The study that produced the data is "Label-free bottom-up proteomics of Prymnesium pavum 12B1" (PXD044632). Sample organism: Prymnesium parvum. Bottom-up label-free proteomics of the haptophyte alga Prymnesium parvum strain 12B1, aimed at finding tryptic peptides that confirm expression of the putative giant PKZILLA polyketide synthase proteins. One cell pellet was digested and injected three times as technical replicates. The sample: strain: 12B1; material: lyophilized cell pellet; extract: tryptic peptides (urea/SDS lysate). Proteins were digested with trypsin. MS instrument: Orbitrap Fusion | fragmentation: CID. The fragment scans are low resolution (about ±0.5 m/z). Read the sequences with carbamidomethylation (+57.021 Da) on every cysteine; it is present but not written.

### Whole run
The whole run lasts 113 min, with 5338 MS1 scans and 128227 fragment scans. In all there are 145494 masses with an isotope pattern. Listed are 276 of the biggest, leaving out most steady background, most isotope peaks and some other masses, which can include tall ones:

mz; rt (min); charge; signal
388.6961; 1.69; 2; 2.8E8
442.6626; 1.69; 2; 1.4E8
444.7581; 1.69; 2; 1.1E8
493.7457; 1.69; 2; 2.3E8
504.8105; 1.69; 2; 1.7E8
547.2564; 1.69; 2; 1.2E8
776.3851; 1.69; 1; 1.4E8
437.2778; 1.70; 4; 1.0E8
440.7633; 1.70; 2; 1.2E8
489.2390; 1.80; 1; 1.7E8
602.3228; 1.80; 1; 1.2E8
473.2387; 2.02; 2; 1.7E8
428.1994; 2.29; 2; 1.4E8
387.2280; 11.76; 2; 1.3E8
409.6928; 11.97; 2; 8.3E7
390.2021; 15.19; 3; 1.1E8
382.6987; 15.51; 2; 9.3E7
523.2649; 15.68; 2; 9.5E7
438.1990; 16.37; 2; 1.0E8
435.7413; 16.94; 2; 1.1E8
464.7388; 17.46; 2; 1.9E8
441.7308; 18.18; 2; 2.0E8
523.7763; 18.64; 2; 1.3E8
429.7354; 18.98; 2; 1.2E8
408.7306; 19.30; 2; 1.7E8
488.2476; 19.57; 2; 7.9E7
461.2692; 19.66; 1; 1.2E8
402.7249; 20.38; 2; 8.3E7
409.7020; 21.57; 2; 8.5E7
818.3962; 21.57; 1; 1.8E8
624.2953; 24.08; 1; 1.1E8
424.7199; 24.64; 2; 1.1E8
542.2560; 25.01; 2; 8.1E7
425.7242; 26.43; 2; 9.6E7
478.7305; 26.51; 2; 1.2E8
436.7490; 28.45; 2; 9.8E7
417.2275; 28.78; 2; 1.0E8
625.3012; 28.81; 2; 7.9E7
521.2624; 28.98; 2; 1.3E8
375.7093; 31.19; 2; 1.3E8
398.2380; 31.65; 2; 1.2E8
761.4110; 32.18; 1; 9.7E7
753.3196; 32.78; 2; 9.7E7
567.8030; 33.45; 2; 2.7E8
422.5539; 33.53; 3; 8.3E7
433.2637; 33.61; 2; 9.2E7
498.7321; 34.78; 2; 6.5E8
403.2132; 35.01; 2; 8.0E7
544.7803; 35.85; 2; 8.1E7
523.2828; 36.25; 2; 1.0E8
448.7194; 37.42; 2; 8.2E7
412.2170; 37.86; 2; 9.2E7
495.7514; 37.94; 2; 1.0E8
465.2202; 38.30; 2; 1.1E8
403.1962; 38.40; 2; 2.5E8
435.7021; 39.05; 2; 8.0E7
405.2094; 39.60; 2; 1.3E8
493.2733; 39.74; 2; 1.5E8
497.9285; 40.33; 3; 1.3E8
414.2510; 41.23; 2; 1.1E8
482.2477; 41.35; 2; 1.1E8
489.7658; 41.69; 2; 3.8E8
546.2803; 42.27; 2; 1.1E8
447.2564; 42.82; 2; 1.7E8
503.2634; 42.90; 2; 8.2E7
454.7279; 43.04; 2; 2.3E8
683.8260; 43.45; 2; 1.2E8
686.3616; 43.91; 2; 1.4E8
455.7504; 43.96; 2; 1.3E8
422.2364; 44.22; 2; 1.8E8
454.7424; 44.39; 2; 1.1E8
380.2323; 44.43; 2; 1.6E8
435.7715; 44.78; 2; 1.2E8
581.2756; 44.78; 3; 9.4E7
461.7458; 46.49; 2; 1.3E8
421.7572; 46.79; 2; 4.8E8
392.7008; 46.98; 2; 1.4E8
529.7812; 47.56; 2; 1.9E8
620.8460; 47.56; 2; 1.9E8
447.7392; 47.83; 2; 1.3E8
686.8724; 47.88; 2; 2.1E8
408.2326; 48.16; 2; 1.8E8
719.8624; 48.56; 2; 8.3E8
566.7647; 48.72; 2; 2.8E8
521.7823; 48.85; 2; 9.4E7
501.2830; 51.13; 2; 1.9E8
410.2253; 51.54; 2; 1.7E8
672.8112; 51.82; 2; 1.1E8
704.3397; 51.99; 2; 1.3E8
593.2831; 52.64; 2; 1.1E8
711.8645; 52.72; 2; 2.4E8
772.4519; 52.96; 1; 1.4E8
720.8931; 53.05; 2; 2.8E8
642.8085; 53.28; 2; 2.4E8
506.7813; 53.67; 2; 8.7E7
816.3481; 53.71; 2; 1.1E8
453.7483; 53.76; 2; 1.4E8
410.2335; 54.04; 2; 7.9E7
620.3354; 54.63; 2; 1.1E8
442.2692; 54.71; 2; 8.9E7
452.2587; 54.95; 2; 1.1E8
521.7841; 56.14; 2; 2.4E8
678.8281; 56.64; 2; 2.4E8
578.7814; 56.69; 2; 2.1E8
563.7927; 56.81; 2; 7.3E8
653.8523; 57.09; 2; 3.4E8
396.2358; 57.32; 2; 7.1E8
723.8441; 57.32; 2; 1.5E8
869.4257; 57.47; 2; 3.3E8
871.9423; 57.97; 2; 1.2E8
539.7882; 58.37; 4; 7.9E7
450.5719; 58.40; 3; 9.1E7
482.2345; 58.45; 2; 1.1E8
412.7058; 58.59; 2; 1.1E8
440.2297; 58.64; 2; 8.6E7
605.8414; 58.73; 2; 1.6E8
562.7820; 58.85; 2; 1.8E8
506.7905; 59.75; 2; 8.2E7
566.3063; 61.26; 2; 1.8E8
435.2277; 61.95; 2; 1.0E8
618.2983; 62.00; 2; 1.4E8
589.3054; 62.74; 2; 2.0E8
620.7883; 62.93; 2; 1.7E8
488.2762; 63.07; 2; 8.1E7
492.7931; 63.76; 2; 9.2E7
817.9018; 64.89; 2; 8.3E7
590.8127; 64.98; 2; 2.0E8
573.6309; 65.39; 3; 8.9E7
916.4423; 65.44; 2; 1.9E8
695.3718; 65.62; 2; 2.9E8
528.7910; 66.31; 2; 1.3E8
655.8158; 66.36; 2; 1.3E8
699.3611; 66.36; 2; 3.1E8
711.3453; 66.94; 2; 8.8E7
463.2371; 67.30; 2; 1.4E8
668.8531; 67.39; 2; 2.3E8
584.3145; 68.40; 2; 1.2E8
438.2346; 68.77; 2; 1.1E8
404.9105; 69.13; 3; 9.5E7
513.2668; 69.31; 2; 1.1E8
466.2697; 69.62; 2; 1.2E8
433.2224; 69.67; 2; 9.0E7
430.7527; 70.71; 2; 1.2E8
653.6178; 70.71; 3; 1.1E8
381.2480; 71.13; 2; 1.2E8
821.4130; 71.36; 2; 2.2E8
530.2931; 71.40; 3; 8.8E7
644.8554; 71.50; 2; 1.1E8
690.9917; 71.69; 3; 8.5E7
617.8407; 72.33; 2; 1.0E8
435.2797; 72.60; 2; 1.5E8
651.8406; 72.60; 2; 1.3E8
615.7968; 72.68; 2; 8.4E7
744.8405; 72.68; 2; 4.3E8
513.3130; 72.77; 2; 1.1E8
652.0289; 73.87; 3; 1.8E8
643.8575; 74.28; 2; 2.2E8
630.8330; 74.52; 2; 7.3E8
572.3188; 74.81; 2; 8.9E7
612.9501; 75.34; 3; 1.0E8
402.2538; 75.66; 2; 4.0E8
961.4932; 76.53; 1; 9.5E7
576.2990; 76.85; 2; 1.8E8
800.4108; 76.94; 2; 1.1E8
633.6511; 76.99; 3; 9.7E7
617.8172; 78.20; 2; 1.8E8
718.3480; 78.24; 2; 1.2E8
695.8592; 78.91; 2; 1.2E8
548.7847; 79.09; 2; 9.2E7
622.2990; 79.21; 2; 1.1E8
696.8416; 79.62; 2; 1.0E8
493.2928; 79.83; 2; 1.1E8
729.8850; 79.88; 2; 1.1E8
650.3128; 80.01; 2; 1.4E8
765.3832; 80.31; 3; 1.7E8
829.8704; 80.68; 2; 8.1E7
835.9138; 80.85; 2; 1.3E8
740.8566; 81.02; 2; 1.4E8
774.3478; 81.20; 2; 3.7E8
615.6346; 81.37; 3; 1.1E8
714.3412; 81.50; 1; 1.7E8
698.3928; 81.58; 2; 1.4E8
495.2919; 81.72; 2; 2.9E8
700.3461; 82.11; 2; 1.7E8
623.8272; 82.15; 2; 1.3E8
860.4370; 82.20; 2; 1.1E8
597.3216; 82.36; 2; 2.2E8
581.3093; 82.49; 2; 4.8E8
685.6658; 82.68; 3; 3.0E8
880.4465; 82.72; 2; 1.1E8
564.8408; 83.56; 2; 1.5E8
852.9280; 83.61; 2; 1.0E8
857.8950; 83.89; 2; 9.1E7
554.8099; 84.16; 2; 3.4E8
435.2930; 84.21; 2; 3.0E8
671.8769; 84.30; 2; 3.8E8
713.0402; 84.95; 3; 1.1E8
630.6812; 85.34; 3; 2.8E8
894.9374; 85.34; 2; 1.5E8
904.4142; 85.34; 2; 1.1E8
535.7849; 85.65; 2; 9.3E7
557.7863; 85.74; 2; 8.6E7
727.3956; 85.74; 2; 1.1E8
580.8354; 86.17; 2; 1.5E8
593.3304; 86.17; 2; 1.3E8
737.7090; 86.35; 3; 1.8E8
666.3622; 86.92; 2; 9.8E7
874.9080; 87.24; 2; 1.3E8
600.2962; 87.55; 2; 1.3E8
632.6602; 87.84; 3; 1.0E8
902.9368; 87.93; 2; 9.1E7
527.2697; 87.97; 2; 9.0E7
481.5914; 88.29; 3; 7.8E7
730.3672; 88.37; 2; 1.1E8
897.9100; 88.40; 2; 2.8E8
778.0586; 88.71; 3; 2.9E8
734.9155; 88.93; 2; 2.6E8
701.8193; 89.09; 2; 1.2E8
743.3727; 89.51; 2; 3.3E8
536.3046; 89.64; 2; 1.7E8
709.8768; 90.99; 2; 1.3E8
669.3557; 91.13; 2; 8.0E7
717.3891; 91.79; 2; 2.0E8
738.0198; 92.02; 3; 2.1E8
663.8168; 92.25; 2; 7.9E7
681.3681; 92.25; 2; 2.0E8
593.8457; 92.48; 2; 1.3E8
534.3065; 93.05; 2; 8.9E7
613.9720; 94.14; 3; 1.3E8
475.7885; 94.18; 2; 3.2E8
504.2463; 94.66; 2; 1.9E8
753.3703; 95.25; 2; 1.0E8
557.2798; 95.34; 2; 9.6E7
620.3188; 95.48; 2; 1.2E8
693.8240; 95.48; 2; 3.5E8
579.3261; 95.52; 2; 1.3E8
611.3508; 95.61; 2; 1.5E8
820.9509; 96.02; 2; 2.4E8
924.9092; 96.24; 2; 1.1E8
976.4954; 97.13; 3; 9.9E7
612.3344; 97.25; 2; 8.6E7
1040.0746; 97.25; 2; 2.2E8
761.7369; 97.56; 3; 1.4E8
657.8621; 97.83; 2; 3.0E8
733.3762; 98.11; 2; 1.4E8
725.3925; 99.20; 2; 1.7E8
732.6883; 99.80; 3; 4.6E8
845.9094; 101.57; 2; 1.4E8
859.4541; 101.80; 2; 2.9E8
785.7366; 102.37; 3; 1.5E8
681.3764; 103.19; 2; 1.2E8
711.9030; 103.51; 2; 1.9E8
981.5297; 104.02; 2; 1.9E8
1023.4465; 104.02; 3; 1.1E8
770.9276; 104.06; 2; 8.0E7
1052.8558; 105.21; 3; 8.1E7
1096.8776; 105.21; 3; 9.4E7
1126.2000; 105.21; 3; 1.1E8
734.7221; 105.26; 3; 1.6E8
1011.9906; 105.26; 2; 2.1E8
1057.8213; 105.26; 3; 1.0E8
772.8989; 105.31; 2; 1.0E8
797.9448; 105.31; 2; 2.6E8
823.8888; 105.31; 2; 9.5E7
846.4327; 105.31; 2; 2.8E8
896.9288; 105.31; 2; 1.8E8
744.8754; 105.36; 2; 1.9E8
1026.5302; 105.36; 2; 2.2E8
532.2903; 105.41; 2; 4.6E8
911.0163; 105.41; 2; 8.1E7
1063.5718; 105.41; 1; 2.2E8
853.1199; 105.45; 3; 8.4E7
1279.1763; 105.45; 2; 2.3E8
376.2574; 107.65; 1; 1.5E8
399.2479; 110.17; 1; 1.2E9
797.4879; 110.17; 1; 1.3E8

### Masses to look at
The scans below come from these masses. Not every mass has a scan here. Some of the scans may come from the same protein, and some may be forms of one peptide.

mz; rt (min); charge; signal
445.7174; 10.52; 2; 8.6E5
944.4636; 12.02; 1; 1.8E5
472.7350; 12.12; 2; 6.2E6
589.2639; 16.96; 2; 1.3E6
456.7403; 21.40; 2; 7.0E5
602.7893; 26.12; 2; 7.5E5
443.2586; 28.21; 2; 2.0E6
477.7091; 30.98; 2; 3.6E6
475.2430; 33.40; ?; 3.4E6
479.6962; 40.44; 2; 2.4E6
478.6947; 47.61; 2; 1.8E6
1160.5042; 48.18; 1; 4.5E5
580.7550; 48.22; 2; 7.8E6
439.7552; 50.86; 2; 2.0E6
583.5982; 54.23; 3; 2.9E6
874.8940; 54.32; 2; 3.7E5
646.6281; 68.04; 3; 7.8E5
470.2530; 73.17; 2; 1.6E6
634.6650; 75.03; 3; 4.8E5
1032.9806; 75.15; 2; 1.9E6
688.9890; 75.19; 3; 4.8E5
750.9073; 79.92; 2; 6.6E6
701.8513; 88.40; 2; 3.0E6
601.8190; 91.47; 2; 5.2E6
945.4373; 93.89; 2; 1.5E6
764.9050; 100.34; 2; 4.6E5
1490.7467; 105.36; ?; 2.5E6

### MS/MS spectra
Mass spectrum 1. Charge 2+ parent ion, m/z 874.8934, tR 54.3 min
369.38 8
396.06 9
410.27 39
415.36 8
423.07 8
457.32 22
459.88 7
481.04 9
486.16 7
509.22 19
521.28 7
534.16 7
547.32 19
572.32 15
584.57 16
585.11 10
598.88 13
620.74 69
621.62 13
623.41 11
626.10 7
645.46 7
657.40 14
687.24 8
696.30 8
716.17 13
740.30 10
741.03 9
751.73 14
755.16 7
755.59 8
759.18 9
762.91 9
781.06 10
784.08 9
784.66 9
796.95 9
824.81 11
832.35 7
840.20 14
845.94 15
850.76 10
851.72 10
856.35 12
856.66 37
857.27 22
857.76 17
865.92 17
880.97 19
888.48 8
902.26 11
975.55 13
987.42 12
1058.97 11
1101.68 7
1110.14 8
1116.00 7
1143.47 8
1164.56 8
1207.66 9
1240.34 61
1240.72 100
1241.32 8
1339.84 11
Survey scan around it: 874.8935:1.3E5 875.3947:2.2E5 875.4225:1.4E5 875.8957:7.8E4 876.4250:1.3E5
Best candidate: MDYVPGVDGKDDGQPR 99%
From: NAD-dependent epimerase/dehydratase domain-containing protein (AB1Y20_002882, A0AB34J9V3)
Ions assigned: b3 410.27, y4 457.32, b4 509.22, y5 572.32, y12^2 620.74, b6-H2O 645.46, y6 687.24, precursor-H2O^2 865.92, y9 987.42, y11 1143.47, y12 1240.72, y13 1339.84

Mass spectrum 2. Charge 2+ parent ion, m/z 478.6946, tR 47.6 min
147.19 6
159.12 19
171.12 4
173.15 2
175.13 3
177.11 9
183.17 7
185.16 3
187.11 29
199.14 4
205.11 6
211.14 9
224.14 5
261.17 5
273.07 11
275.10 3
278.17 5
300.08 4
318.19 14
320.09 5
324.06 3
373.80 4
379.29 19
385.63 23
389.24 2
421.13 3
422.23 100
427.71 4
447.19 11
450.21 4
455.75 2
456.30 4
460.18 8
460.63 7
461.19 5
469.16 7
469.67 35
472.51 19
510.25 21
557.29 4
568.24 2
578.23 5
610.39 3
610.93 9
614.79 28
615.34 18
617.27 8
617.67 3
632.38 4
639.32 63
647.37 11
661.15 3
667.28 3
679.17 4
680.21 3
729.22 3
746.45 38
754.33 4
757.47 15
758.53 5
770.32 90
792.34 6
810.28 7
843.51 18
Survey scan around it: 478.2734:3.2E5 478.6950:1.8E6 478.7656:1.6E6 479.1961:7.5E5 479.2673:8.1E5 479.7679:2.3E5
Best candidate: DAMEMTMK 99%
From: NAD-dependent epimerase/dehydratase domain-containing protein (AB1Y20_002882, A0AB34J9V3)
Ions assigned: y1 147.19, a2 159.12, b2 187.11, y2-NH3 261.17, y2 278.17, b3-H2O 300.08, b3 318.19, y3 379.29, y6^2 385.63, b4 447.19, precursor-H2O^2 469.67, y4 510.25, b5 578.23, y5 639.32, y6 770.32, b7-H2O 792.34, b7 810.28

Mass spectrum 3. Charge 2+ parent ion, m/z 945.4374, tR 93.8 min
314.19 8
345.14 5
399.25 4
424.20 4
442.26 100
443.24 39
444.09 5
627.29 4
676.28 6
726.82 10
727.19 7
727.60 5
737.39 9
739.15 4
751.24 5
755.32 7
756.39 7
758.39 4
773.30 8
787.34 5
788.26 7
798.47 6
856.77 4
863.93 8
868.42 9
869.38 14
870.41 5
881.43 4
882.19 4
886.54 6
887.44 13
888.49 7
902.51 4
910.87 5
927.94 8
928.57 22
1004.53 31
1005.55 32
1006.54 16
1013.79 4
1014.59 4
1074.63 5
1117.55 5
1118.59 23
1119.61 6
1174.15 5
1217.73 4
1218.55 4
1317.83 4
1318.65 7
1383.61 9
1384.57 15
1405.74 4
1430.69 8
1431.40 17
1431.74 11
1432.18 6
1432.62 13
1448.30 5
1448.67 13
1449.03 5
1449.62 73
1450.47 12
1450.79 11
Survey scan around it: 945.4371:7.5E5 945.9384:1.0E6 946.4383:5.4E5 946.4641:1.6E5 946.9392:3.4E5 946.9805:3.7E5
Best candidate: EQEWTVIGCDMVPPTK 90%
From: NAD-dependent epimerase/dehydratase domain-containing protein (AB1Y20_002882, A0AB34J9V3)
Ions assigned: y3 345.14, y4-H2O 424.20, y4 442.26, y4 13C 443.24, b6-H2O 755.32, b6-NH3 756.39, b6 773.30, y7 787.34, b7-H2O 868.42, b7-NH3 869.38, b7-NH3 13C 870.41, b7 886.54, y9 1004.53, y10 1117.55, b10 1218.55, y12 1317.83, b12-H2O 1430.69, b12-NH3 1431.74, b12 1448.67

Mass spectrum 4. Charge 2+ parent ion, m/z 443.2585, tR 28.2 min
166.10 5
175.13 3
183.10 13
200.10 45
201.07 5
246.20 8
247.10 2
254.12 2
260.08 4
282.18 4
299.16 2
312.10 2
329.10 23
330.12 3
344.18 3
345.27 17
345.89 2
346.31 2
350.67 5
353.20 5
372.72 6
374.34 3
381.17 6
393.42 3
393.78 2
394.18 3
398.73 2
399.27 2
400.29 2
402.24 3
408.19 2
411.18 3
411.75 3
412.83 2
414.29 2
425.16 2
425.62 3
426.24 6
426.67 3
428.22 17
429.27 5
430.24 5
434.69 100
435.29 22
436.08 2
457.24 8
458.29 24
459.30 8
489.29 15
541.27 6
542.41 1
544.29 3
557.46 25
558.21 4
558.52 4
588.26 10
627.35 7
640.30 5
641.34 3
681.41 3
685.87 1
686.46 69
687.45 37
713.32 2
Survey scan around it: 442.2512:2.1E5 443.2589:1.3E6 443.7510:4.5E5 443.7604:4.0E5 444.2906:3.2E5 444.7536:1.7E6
Best candidate: AQEVIVAR 99%
From: DNA damage-binding protein 1 (AB1Y20_023502, A0AB34JEM3)
Ions assigned: y1 175.13, b2-NH3 183.10, b2 200.10, y2 246.20, b3 329.10, y3 345.27, b4-NH3 411.18, b4 428.22, b4 13C 429.27, precursor-H2O^2 434.69, y4 458.29, y4 13C 459.30, b5 541.27, b5 13C 542.41, y5 557.46, b6 640.30, b6 13C 641.34, y6 686.46, y6 13C 687.45

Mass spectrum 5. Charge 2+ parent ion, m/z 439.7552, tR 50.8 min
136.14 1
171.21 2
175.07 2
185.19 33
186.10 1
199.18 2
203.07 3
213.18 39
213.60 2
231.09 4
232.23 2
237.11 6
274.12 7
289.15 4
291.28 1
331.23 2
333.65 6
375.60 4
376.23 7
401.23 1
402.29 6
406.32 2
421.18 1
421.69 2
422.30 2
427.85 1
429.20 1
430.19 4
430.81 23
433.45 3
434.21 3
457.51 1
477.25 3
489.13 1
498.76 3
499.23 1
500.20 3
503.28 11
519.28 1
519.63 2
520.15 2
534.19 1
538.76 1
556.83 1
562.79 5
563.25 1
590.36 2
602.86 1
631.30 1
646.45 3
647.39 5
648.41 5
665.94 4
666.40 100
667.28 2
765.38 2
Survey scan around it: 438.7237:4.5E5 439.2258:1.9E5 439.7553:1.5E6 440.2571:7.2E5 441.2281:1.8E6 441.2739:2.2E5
Best candidate: LVYTLNR 99%
From: DNA damage-binding protein 1 (AB1Y20_023502, A0AB34JEM3)
Ions assigned: a2 185.19, b2 213.18, y2 289.15, y5^2 333.65, b3 376.23, y3 402.29, precursor-H2O^2 430.81, b4 477.25, y4 503.28, b5 590.36, y5 666.40, y5 13C 667.28, y6 765.38

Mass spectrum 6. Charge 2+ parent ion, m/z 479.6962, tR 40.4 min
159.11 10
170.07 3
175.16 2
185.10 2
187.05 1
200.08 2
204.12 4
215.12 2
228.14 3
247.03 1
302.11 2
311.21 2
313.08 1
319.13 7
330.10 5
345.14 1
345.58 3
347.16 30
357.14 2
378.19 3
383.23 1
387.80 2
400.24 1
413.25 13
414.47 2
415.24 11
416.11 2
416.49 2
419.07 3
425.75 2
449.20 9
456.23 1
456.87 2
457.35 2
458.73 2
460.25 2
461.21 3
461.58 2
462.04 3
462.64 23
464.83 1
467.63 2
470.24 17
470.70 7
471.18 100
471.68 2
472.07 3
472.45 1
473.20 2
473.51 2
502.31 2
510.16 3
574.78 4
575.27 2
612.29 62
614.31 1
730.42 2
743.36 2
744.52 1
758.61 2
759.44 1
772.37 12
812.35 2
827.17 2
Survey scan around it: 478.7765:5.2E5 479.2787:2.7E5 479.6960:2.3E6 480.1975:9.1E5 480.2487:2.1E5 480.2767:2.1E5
Best candidate: WCYACAK 99%
From: NAD-dependent epimerase/dehydratase domain-containing protein (AB1Y20_002882, A0AB34J9V3)
Ions assigned: y2-H2O 200.08, a2 319.13, b2 347.16, y3 378.19, y4 449.20, precursor-H2O^2 471.18, b3 510.16, y5 612.29, y6 772.37

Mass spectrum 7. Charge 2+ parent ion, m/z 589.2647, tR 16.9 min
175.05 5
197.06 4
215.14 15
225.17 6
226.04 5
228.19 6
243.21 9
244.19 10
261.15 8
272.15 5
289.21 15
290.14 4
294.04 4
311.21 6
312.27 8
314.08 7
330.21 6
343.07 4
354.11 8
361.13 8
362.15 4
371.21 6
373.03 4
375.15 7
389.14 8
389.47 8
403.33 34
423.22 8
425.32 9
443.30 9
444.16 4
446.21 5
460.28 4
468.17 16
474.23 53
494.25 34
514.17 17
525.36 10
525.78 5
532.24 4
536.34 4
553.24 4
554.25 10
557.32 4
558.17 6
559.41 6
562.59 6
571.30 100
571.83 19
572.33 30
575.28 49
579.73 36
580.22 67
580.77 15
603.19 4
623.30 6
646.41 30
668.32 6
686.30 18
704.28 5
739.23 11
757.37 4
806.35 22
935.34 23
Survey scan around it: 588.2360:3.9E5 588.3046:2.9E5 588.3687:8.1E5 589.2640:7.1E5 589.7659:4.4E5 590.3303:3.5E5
Best candidate: EIECATANNR 99%
From: DNA damage-binding protein 1 (AB1Y20_023502, A0AB34JEM3)
Ions assigned: y1 175.05, a2 215.14, b2-H2O 225.17, b2 243.21, y2-NH3 272.15, y2 289.21, b3-H2O 354.11, y3 403.33, y8^2 468.17, y4 474.23, b4-H2O 514.17, b4 532.24, y5-H2O 557.32, y5 575.28, precursor-H2O^2 580.22, b5 603.19, y6 646.41, b6-H2O 686.30, b6 704.28, b7-H2O 757.37, y7 806.35, y8 935.34

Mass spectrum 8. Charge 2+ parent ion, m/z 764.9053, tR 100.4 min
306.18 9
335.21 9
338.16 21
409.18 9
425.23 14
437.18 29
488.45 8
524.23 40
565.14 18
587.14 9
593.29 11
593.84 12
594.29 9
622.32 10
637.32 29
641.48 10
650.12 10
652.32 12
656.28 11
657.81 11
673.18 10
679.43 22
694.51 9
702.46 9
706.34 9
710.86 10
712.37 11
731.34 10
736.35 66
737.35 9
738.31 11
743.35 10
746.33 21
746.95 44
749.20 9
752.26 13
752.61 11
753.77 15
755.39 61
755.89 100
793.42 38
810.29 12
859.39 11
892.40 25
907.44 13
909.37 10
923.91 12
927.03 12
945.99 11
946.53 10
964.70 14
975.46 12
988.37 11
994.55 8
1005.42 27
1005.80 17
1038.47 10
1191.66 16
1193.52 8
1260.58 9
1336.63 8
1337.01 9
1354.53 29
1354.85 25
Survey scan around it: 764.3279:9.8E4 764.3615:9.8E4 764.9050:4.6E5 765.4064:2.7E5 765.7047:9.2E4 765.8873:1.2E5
Best candidate: (+27.99)-GEPLVLVNGGQVYR 90%
From: NAD-dependent epimerase/dehydratase domain-containing protein (AB1Y20_002882, A0AB34J9V3)
Ions assigned: y2 338.16, b4 425.23, y3 437.18, b5 524.23, y4 565.14, y5 622.32, b6 637.32, y12^2 657.81, y6 679.43, b7 736.35, b7 13C 737.35, precursor-H2O^2 755.89, y7 793.42, y8 892.40, b9 907.44, b10-H2O 946.53, y9 1005.42, b12 1191.66, b13-H2O 1336.63, b13 1354.53

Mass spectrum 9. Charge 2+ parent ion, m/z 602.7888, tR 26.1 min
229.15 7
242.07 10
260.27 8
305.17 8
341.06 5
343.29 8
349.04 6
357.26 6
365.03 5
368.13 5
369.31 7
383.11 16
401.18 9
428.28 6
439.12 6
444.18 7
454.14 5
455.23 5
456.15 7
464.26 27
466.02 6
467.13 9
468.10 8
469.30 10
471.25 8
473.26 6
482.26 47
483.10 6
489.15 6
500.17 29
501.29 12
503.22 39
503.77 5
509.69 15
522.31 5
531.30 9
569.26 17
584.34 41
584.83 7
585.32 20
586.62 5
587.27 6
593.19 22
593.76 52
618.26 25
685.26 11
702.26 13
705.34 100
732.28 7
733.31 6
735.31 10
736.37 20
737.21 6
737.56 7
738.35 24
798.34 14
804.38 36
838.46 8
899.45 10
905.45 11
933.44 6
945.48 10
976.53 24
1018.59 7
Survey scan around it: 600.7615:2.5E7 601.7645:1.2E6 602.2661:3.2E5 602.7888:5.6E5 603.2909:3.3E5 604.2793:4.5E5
Best candidate: EVATVSDPSSGR 99%
From: Aldose 1-epimerase (AB1Y20_010076, A0AB34K8D9)
Ions assigned: b2 229.15, b4-H2O 383.11, b4 401.18, b5-H2O 482.26, b5-H2O 13C 483.10, b5 500.17, b5 13C 501.29, y5 503.22, b6-H2O 569.26, b6 587.27, precursor-H2O^2 593.76, y6 618.26, b7 702.26, y7 705.34, y8 804.38, y9 905.45, a10 945.48, y10 976.53

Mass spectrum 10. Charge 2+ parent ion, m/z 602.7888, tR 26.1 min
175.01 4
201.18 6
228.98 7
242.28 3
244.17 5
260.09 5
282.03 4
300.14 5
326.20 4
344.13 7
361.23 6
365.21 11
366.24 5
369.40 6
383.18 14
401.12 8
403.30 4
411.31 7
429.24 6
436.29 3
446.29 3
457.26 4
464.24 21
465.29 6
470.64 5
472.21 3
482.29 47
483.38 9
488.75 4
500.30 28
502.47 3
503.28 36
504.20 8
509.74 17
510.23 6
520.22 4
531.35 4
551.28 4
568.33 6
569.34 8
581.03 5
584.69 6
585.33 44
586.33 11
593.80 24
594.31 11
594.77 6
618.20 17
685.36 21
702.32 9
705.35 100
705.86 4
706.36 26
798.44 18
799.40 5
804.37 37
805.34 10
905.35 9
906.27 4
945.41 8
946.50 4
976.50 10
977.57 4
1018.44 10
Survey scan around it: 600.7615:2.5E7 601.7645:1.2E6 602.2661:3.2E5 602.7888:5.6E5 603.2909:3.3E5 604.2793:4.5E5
Same precursor as scan 9 and at about the same time. Shared peaks include that scan's b5, b7, y5, y6, y7, y8, y9 and y10.
Best candidate: EVATVSDPSSGR 99%
From: Aldose 1-epimerase (AB1Y20_010076, A0AB34K8D9)
Ions assigned: y1 175.01, a2 201.18, b2 228.98, b3 300.14, b4-H2O 383.18, b4 401.12, a5 472.21, b5-H2O 482.29, b5-H2O 13C 483.38, y10^2 488.75, b5 500.30, y5 503.28, y5 13C 504.20, b6-H2O 569.34, precursor-H2O^2 593.80, y6 618.20, b7 702.32, y7 705.35, b8 799.40, y8 804.37, y8 13C 805.34, y9 905.35, y9 13C 906.27, a10 945.41, y10 976.50, y10 13C 977.57

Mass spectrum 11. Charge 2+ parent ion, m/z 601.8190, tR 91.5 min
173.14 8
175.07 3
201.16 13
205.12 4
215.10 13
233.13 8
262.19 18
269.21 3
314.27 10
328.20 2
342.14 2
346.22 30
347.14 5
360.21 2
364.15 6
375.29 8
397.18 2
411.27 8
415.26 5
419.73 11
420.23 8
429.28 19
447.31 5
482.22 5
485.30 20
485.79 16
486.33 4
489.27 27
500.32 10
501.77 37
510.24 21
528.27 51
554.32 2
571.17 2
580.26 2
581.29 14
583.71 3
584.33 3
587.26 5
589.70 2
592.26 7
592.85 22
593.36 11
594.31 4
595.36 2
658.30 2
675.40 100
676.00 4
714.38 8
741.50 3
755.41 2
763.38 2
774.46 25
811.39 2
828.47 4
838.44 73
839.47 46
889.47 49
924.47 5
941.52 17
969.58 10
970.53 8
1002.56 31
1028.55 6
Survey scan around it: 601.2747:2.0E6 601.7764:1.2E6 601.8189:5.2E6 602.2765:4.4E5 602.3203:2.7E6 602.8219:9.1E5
Best candidate: SLLDVADNLSR 99%
From: GrpE protein homolog (AB1Y20_010577, A0AB34IRG5)
Ions assigned: a2 173.14, y1 175.07, b2 201.16, y2 262.19, b3 314.27, y3 375.29, b4-H2O 411.27, b4 429.28, y4 489.27, a5 500.32, y9^2 501.77, b5-H2O 510.24, b5 528.27, b6-H2O 581.29, y5-NH3 587.26, precursor-H2O^2 592.85, y6-NH3 658.30, y6 675.40, b7 714.38, y7 774.46, b8-NH3 811.39, b8 828.47, y8 889.47, b9-NH3 924.47, b9 941.52, y9 1002.56, b10 1028.55

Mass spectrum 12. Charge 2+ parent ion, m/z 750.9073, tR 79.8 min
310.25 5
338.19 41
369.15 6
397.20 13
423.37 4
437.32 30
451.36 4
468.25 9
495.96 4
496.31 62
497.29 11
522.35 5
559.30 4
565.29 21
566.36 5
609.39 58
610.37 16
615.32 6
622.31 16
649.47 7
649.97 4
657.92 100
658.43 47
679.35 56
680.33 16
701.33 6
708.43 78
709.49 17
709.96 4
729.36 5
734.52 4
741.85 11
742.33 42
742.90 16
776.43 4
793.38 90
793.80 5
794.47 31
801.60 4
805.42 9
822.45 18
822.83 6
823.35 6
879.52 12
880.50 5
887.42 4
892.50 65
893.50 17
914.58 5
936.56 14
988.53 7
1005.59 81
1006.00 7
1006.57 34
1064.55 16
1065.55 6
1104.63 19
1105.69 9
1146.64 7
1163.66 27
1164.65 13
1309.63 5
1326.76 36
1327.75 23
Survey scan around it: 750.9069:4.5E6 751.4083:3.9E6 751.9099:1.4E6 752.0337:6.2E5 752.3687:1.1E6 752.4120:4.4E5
Against scan 8, this peptide measures about 28.00 Da lighter. Recurring here: scan 8's y3, y4, y5, y6, y7, y8, y9 and y12^2. Moved by the same mass: scan 8's b4 to 397.20, b5 to 496.31, b6 to 609.39, b7 to 708.43, b9 to 879.52.
Best candidate: GEPLVLVNGGQVYR 99%
From: NAD-dependent epimerase/dehydratase domain-containing protein (AB1Y20_002882, A0AB34J9V3)
Ions assigned: y2 338.19, a4 369.15, b4 397.20, y3 437.32, a5 468.25, b5 496.31, b5 13C 497.29, y4 565.29, y4 13C 566.36, b6 609.39, b6 13C 610.37, y5 622.31, y12^2 657.92, y6 679.35, y6 13C 680.33, b7 708.43, b7 13C 709.49, precursor-H2O^2 742.33, y7-NH3 776.43, y7 793.38, b8-NH3 805.42, b8 822.45, b9 879.52, b9 13C 880.50, y8 892.50, y8 13C 893.50, b10 936.56, y9-NH3 988.53, y9 1005.59, b11 1064.55, b11 13C 1065.55, y10 1104.63, y10 13C 1105.69, b12-NH3 1146.64, b12 1163.66, b12 13C 1164.65, b13-NH3 1309.63, b13 1326.76, b13 13C 1327.75

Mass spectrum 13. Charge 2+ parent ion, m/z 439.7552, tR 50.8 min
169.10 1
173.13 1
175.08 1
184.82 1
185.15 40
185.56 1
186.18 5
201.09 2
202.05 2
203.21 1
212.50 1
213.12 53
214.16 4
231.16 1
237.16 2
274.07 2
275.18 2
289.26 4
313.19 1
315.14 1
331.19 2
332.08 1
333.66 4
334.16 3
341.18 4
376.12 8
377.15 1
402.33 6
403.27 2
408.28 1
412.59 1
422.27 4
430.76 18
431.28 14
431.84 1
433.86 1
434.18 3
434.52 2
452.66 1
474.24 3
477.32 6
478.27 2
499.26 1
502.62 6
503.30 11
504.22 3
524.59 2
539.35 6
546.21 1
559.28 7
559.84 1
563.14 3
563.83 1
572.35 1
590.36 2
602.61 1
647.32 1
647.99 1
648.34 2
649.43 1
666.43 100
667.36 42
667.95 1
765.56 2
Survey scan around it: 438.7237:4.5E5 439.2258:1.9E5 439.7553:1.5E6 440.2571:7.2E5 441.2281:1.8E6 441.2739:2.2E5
Same precursor as scan 5 and at about the same time. Shared peaks include scan 5's b3, b4, b5, y2, y3, y4, y5 and y5^2.
Best candidate: LVYTLNR 99%
From: DNA damage-binding protein 1 (AB1Y20_023502, A0AB34JEM3)
Ions assigned: a2 185.15, b2 213.12, y2 289.26, y5^2 333.66, b3 376.12, b3 13C 377.15, y3 402.33, y3 13C 403.27, precursor-H2O^2 430.76, b4 477.32, b4 13C 478.27, y4 503.30, y4 13C 504.22, b5 590.36, y5 666.43, y5 13C 667.36

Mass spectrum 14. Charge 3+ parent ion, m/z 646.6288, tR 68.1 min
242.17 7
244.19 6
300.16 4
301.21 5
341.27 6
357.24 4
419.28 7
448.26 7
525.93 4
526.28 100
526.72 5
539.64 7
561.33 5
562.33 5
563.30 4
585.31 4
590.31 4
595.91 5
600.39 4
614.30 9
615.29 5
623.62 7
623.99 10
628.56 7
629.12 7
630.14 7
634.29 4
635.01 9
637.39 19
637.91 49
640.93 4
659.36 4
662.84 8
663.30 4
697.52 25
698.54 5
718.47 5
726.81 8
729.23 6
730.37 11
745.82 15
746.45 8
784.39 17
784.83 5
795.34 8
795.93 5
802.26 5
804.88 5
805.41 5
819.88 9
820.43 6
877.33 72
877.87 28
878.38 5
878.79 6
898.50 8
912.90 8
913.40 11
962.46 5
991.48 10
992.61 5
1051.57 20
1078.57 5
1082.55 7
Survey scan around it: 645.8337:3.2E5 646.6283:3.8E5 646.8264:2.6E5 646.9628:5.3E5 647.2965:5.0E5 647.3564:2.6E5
Best candidate: LADADQGMGYDHNYVLR 99%
From: Aldose 1-epimerase (AB1Y20_010076, A0AB34K8D9)
Ions assigned: b3 300.16, b6 614.30, y10^2 634.29, b12^2 637.91, y11^2 662.84, y12^2 726.81, b8 802.26, y14^2 819.88, y15^2 877.33, y7-H2O 898.50, y16^2 913.40

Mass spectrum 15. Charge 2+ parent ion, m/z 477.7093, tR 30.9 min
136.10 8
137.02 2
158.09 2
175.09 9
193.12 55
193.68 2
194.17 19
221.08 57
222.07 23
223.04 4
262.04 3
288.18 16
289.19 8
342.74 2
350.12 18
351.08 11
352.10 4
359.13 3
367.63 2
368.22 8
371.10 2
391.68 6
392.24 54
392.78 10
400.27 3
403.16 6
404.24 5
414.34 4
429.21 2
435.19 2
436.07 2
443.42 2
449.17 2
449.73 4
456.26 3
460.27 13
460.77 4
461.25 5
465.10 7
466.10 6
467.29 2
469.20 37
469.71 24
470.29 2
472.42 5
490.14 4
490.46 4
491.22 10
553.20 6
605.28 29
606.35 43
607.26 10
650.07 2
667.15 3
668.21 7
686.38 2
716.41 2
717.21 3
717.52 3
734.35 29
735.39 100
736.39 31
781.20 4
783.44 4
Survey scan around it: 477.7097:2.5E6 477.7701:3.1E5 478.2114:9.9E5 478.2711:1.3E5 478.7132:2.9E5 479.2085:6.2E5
Best candidate: GYEDSDLR 99%
From: NAD-dependent epimerase/dehydratase domain-containing protein (AB1Y20_002882, A0AB34J9V3)
Ions assigned: immonium Y 136.10, y1-NH3 158.09, y1 175.09, a2 193.12, b2 221.08, y2 288.18, b3 350.12, y6^2 367.63, y3 403.16, y7^2 449.17, b4 465.10, y5 605.28, b6 667.15, y6 734.35

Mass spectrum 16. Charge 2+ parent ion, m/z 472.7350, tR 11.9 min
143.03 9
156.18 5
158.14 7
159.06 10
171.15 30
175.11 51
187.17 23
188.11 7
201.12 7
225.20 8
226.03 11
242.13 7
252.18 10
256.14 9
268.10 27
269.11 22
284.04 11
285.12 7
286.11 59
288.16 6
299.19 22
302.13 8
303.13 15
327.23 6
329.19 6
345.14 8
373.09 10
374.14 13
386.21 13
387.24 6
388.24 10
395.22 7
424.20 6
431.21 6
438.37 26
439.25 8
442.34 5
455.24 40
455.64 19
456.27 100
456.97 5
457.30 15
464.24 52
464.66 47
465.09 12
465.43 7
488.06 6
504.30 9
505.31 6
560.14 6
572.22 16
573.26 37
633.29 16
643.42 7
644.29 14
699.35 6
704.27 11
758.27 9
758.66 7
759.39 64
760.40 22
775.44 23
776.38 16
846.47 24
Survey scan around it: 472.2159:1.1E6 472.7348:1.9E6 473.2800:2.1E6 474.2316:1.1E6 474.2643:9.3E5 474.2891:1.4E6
Best candidate: VSDADAPAAK 90%
From: NAD-dependent epimerase/dehydratase domain-containing protein (AB1Y20_002882, A0AB34J9V3)
Ions assigned: a2 159.06, b2 187.17, y2-NH3 201.12, b3-H2O 284.04, b3 302.13, a4 345.14, b4 373.09, y4 386.21, precursor-NH3^2 464.66, b5 488.06, y6 572.22, y7 643.42, a8 699.35, y8 758.27

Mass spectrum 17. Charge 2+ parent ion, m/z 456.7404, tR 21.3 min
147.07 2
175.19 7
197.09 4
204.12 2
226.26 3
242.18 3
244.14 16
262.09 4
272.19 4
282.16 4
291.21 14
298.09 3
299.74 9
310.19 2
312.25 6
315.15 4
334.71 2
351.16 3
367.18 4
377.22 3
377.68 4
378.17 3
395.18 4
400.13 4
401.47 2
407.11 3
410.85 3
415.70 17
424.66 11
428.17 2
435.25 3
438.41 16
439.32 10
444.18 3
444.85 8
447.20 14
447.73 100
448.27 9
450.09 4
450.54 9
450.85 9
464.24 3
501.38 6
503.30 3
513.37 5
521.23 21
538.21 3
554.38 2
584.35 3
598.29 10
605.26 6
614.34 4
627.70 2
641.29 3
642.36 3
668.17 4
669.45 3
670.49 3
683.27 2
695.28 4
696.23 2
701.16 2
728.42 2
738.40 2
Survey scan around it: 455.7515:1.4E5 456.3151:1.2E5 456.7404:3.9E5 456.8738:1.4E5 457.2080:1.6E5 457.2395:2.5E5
Best candidate: QDAPPLSGK 99%
From: DNA damage-binding protein 1 (AB1Y20_023502, A0AB34JEM3)
Ions assigned: y1 147.07, y2 204.12, b2-H2O 226.26, b2 244.14, y3 291.21, b3-NH3 298.09, y6^2 299.74, b3 315.15, b4-NH3 395.18, precursor-H2O^2 447.73, y5 501.38, y6 598.29, b6-NH3 605.26, y7 669.45

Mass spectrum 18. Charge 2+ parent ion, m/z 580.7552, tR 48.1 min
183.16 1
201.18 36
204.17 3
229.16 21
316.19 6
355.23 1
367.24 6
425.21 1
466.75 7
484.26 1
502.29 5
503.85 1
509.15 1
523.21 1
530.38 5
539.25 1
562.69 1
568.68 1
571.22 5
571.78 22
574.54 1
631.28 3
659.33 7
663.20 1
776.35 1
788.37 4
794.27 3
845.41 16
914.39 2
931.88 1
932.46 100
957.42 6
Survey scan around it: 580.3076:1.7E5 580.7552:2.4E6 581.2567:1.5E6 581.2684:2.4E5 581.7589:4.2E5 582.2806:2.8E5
Best candidate: DISGEEYYGK 99%
From: NAD-dependent epimerase/dehydratase domain-containing protein (AB1Y20_002882, A0AB34J9V3)
Ions assigned: a2 201.18, y2 204.17, b2 229.16, b3 316.19, b4-H2O 355.23, y3 367.24, y8^2 466.75, b5-H2O 484.26, b5 502.29, y4 530.38, precursor-H2O^2 571.78, b6 631.28, y5 659.33, b7-H2O 776.35, y6 788.37, b7 794.27, y7 845.41, y8-H2O 914.39, y8 932.46, b8 957.42

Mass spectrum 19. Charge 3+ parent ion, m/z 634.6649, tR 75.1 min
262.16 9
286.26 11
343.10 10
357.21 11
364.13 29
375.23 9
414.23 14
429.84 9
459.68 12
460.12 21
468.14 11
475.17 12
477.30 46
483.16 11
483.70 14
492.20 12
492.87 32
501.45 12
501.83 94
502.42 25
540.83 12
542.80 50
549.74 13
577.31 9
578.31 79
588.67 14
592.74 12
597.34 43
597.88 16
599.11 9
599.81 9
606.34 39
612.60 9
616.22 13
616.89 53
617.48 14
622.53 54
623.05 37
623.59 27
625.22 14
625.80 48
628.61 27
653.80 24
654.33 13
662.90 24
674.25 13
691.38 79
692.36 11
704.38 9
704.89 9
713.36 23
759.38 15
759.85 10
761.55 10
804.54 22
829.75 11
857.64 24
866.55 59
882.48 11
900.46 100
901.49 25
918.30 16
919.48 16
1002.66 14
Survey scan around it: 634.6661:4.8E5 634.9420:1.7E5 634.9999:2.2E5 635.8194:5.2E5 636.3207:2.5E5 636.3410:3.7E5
Best candidate: VADVNKDGTPTLLTLCGK 99%
From: DNA damage-binding protein 1 (AB1Y20_023502, A0AB34JEM3)
Ions assigned: a4 357.21, y3 364.13, y4 477.30, y9^2 501.83, b11-H2O^2 540.83, b11^2 549.74, y5 578.31, b12-H2O^2 597.34, b12^2 606.34, b13^2 662.90, y6 691.38, y6 13C 692.36, b14^2 713.36, y14^2 759.38, y7 804.54, y16^2 866.55, b9-H2O 882.48, b9 900.46, b9 13C 901.49, y9 1002.66

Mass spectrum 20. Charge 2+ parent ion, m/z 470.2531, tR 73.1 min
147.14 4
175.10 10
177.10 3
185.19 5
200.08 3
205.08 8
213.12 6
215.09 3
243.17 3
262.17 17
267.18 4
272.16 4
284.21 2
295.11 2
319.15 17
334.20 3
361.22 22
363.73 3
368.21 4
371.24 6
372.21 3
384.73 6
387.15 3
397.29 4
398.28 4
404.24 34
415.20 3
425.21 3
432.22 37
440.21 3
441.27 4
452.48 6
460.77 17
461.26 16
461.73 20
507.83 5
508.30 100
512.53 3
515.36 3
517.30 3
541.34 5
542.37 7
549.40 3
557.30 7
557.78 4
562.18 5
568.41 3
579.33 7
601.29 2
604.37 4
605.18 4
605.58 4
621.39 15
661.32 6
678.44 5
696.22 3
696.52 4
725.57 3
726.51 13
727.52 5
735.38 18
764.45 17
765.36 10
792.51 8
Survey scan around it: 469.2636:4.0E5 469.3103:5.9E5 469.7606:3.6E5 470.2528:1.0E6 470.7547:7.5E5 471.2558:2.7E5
Best candidate: FGNIFVSR 99%
From: DNA damage-binding protein 1 (AB1Y20_023502, A0AB34JEM3)
Ions assigned: y1 175.10, a2 177.10, b2 205.08, y2 262.17, b3 319.15, y3 361.22, a4 404.24, b4-NH3 415.20, b4 432.22, precursor-H2O^2 461.26, y4 508.30, b5 579.33, y5-NH3 604.37, y5 621.39, b6-NH3 661.32, b6 678.44, y6 735.38, y7 792.51

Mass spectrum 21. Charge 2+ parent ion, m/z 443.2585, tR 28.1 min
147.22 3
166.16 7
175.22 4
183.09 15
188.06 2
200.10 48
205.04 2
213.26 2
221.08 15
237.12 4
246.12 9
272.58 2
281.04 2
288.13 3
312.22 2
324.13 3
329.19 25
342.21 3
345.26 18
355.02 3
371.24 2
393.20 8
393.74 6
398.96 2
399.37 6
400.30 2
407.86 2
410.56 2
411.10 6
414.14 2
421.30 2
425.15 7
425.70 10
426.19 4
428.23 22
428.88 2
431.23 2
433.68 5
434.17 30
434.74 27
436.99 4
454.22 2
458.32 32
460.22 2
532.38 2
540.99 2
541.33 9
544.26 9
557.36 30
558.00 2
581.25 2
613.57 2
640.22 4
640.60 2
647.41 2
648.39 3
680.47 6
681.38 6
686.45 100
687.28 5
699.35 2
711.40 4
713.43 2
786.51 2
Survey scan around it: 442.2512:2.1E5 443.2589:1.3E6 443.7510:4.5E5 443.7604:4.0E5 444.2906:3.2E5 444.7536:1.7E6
The same precursor as scan 4 and at about the same time. Recurring here: scan 4's b4, b5, y1, y2, y3, y4, y5 and y6.
Best candidate: AQEVIVAR 99%
From: DNA damage-binding protein 1 (AB1Y20_023502, A0AB34JEM3)
Ions assigned: y1 175.22, b2-NH3 183.09, b2 200.10, y2 246.12, b3 329.19, y3 345.26, y7^2 407.86, b4 428.23, precursor-H2O^2 434.17, y4 458.32, b5 541.33, y5 557.36, y6 686.45, y6 13C 687.28, b7 711.40

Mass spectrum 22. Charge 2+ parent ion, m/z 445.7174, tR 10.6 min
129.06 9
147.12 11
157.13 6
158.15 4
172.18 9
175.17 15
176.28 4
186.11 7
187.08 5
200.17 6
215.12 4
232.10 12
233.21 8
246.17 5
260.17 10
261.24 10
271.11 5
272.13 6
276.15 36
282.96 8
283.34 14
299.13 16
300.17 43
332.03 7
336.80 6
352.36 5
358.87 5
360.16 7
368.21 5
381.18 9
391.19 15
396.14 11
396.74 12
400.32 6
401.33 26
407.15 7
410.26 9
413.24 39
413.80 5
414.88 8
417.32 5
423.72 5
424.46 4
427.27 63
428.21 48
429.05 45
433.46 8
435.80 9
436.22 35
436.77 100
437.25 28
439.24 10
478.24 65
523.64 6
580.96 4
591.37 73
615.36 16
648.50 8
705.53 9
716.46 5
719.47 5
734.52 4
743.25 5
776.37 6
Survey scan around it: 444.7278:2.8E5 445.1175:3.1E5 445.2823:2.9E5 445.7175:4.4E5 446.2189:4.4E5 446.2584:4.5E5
Best candidate: NGQLSDTR 99%
From: DNA damage-binding protein 1 (AB1Y20_023502, A0AB34JEM3)
Ions assigned: y1-H2O 157.13, b2 172.18, y1 175.17, a3 272.13, y2 276.15, b3 300.17, y3 391.19, b4-NH3 396.14, b4 413.24, precursor-H2O^2 436.77, y4 478.24, y5 591.37, b6 615.36, b7 716.46, y6 719.47, y7 776.37

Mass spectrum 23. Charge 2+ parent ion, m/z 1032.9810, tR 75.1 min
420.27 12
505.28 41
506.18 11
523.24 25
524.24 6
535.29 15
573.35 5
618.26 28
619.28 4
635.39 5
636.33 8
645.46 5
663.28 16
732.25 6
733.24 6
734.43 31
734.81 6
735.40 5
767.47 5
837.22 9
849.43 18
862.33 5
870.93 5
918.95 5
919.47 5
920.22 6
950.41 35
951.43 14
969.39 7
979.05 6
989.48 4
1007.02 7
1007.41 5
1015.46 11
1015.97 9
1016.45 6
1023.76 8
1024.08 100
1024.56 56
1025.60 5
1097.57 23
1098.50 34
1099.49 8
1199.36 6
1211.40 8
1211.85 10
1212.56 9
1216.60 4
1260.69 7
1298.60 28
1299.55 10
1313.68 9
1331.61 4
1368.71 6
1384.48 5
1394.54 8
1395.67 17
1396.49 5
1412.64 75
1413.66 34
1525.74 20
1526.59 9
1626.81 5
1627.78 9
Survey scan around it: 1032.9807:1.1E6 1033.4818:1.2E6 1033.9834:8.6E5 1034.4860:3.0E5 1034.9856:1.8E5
Best candidate: QPVNTINSNFTDAQDCIK 99%
From: NAD-dependent epimerase/dehydratase domain-containing protein (AB1Y20_002882, A0AB34J9V3)
Ions assigned: y3 420.27, b5-NH3 523.24, b5-NH3 13C 524.24, y4 535.29, b6-H2O 635.39, b6-NH3 636.33, y5-H2O 645.46, y5 663.28, y6 734.43, b7 767.47, y7 849.43, y15^2 870.93, y8 950.41, y8 13C 951.43, precursor-H2O^2 1024.08, y9 1097.57, b10-NH3 1098.50, b10-NH3 13C 1099.49, b11 1216.60, y11 1298.60, y11 13C 1299.55, b12-H2O 1313.68, b12 1331.61, y12-H2O 1394.54, y12-NH3 1395.67, y12-NH3 13C 1396.49, y12 1412.64, y12 13C 1413.66, y13 1525.74, y13 13C 1526.59, y14 1626.81, b15-H2O 1627.78

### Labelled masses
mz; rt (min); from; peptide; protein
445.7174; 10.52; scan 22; NGQLSDTR; DNA damage-binding protein 1 (A0AB34JEM3)
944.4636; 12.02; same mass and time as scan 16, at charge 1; VSDADAPAAK; NAD-dependent epimerase/dehydratase domain-containing protein (A0AB34J9V3)
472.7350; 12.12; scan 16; VSDADAPAAK; NAD-dependent epimerase/dehydratase domain-containing protein (A0AB34J9V3)
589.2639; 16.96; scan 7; EIECATANNR; DNA damage-binding protein 1 (A0AB34JEM3)
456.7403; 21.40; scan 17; QDAPPLSGK; DNA damage-binding protein 1 (A0AB34JEM3)
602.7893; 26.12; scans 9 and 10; EVATVSDPSSGR; Aldose 1-epimerase (A0AB34K8D9)
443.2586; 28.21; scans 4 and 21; AQEVIVAR; DNA damage-binding protein 1 (A0AB34JEM3)
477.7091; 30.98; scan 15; GYEDSDLR; NAD-dependent epimerase/dehydratase domain-containing protein (A0AB34J9V3)
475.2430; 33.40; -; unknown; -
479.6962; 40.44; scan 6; WCYACAK; NAD-dependent epimerase/dehydratase domain-containing protein (A0AB34J9V3)
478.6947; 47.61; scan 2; DAMEMTMK; NAD-dependent epimerase/dehydratase domain-containing protein (A0AB34J9V3)
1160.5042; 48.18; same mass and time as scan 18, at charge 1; DISGEEYYGK; NAD-dependent epimerase/dehydratase domain-containing protein (A0AB34J9V3)
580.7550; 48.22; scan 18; DISGEEYYGK; NAD-dependent epimerase/dehydratase domain-containing protein (A0AB34J9V3)
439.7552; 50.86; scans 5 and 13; LVYTLNR; DNA damage-binding protein 1 (A0AB34JEM3)
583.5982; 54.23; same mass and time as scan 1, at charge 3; MDYVPGVDGKDDGQPR; NAD-dependent epimerase/dehydratase domain-containing protein (A0AB34J9V3)
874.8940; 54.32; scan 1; MDYVPGVDGKDDGQPR; NAD-dependent epimerase/dehydratase domain-containing protein (A0AB34J9V3)
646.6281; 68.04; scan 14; LADADQGMGYDHNYVLR; Aldose 1-epimerase (A0AB34K8D9)
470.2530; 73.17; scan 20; FGNIFVSR; DNA damage-binding protein 1 (A0AB34JEM3)
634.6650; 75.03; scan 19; VADVNKDGTPTLLTLCGK; DNA damage-binding protein 1 (A0AB34JEM3)
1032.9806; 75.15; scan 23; QPVNTINSNFTDAQDCIK; NAD-dependent epimerase/dehydratase domain-containing protein (A0AB34J9V3)
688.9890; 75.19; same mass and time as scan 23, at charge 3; QPVNTINSNFTDAQDCIK; NAD-dependent epimerase/dehydratase domain-containing protein (A0AB34J9V3)
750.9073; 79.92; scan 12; GEPLVLVNGGQVYR; NAD-dependent epimerase/dehydratase domain-containing protein (A0AB34J9V3)
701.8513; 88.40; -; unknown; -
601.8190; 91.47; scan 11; SLLDVADNLSR; GrpE protein homolog (A0AB34IRG5)
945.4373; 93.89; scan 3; EQEWTVIGCDMVPPTK; NAD-dependent epimerase/dehydratase domain-containing protein (A0AB34J9V3)
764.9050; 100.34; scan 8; (+27.99)-GEPLVLVNGGQVYR; NAD-dependent epimerase/dehydratase domain-containing protein (A0AB34J9V3)
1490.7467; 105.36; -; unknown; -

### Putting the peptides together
- Scans 1, 2, 3, 6, 8, 12, 15, 16, 18 and 23: 9 peptides of NAD-dependent epimerase/dehydratase domain-containing protein (AB1Y20_002882, A0AB34J9V3). These scans cover residues 27-42, 96-113, 167-173, 204-219, 231-244, 306-323, 344-351 and 367-376 of its 379 residues.
- Scans 4, 5, 7, 13, 17, 19, 20, 21 and 22: 7 peptides of DNA damage-binding protein 1 (AB1Y20_023502, A0AB34JEM3). These scans cover residues 27-34, 139-145, 410-427, 540-549, 673-680, 1036-1043 and 1136-1144 of its 1202 residues.
- Scans 9, 10 and 14: 2 peptides of Aldose 1-epimerase (AB1Y20_010076, A0AB34K8D9). These scans cover residues 266-282 and 291-302 of its 376 residues.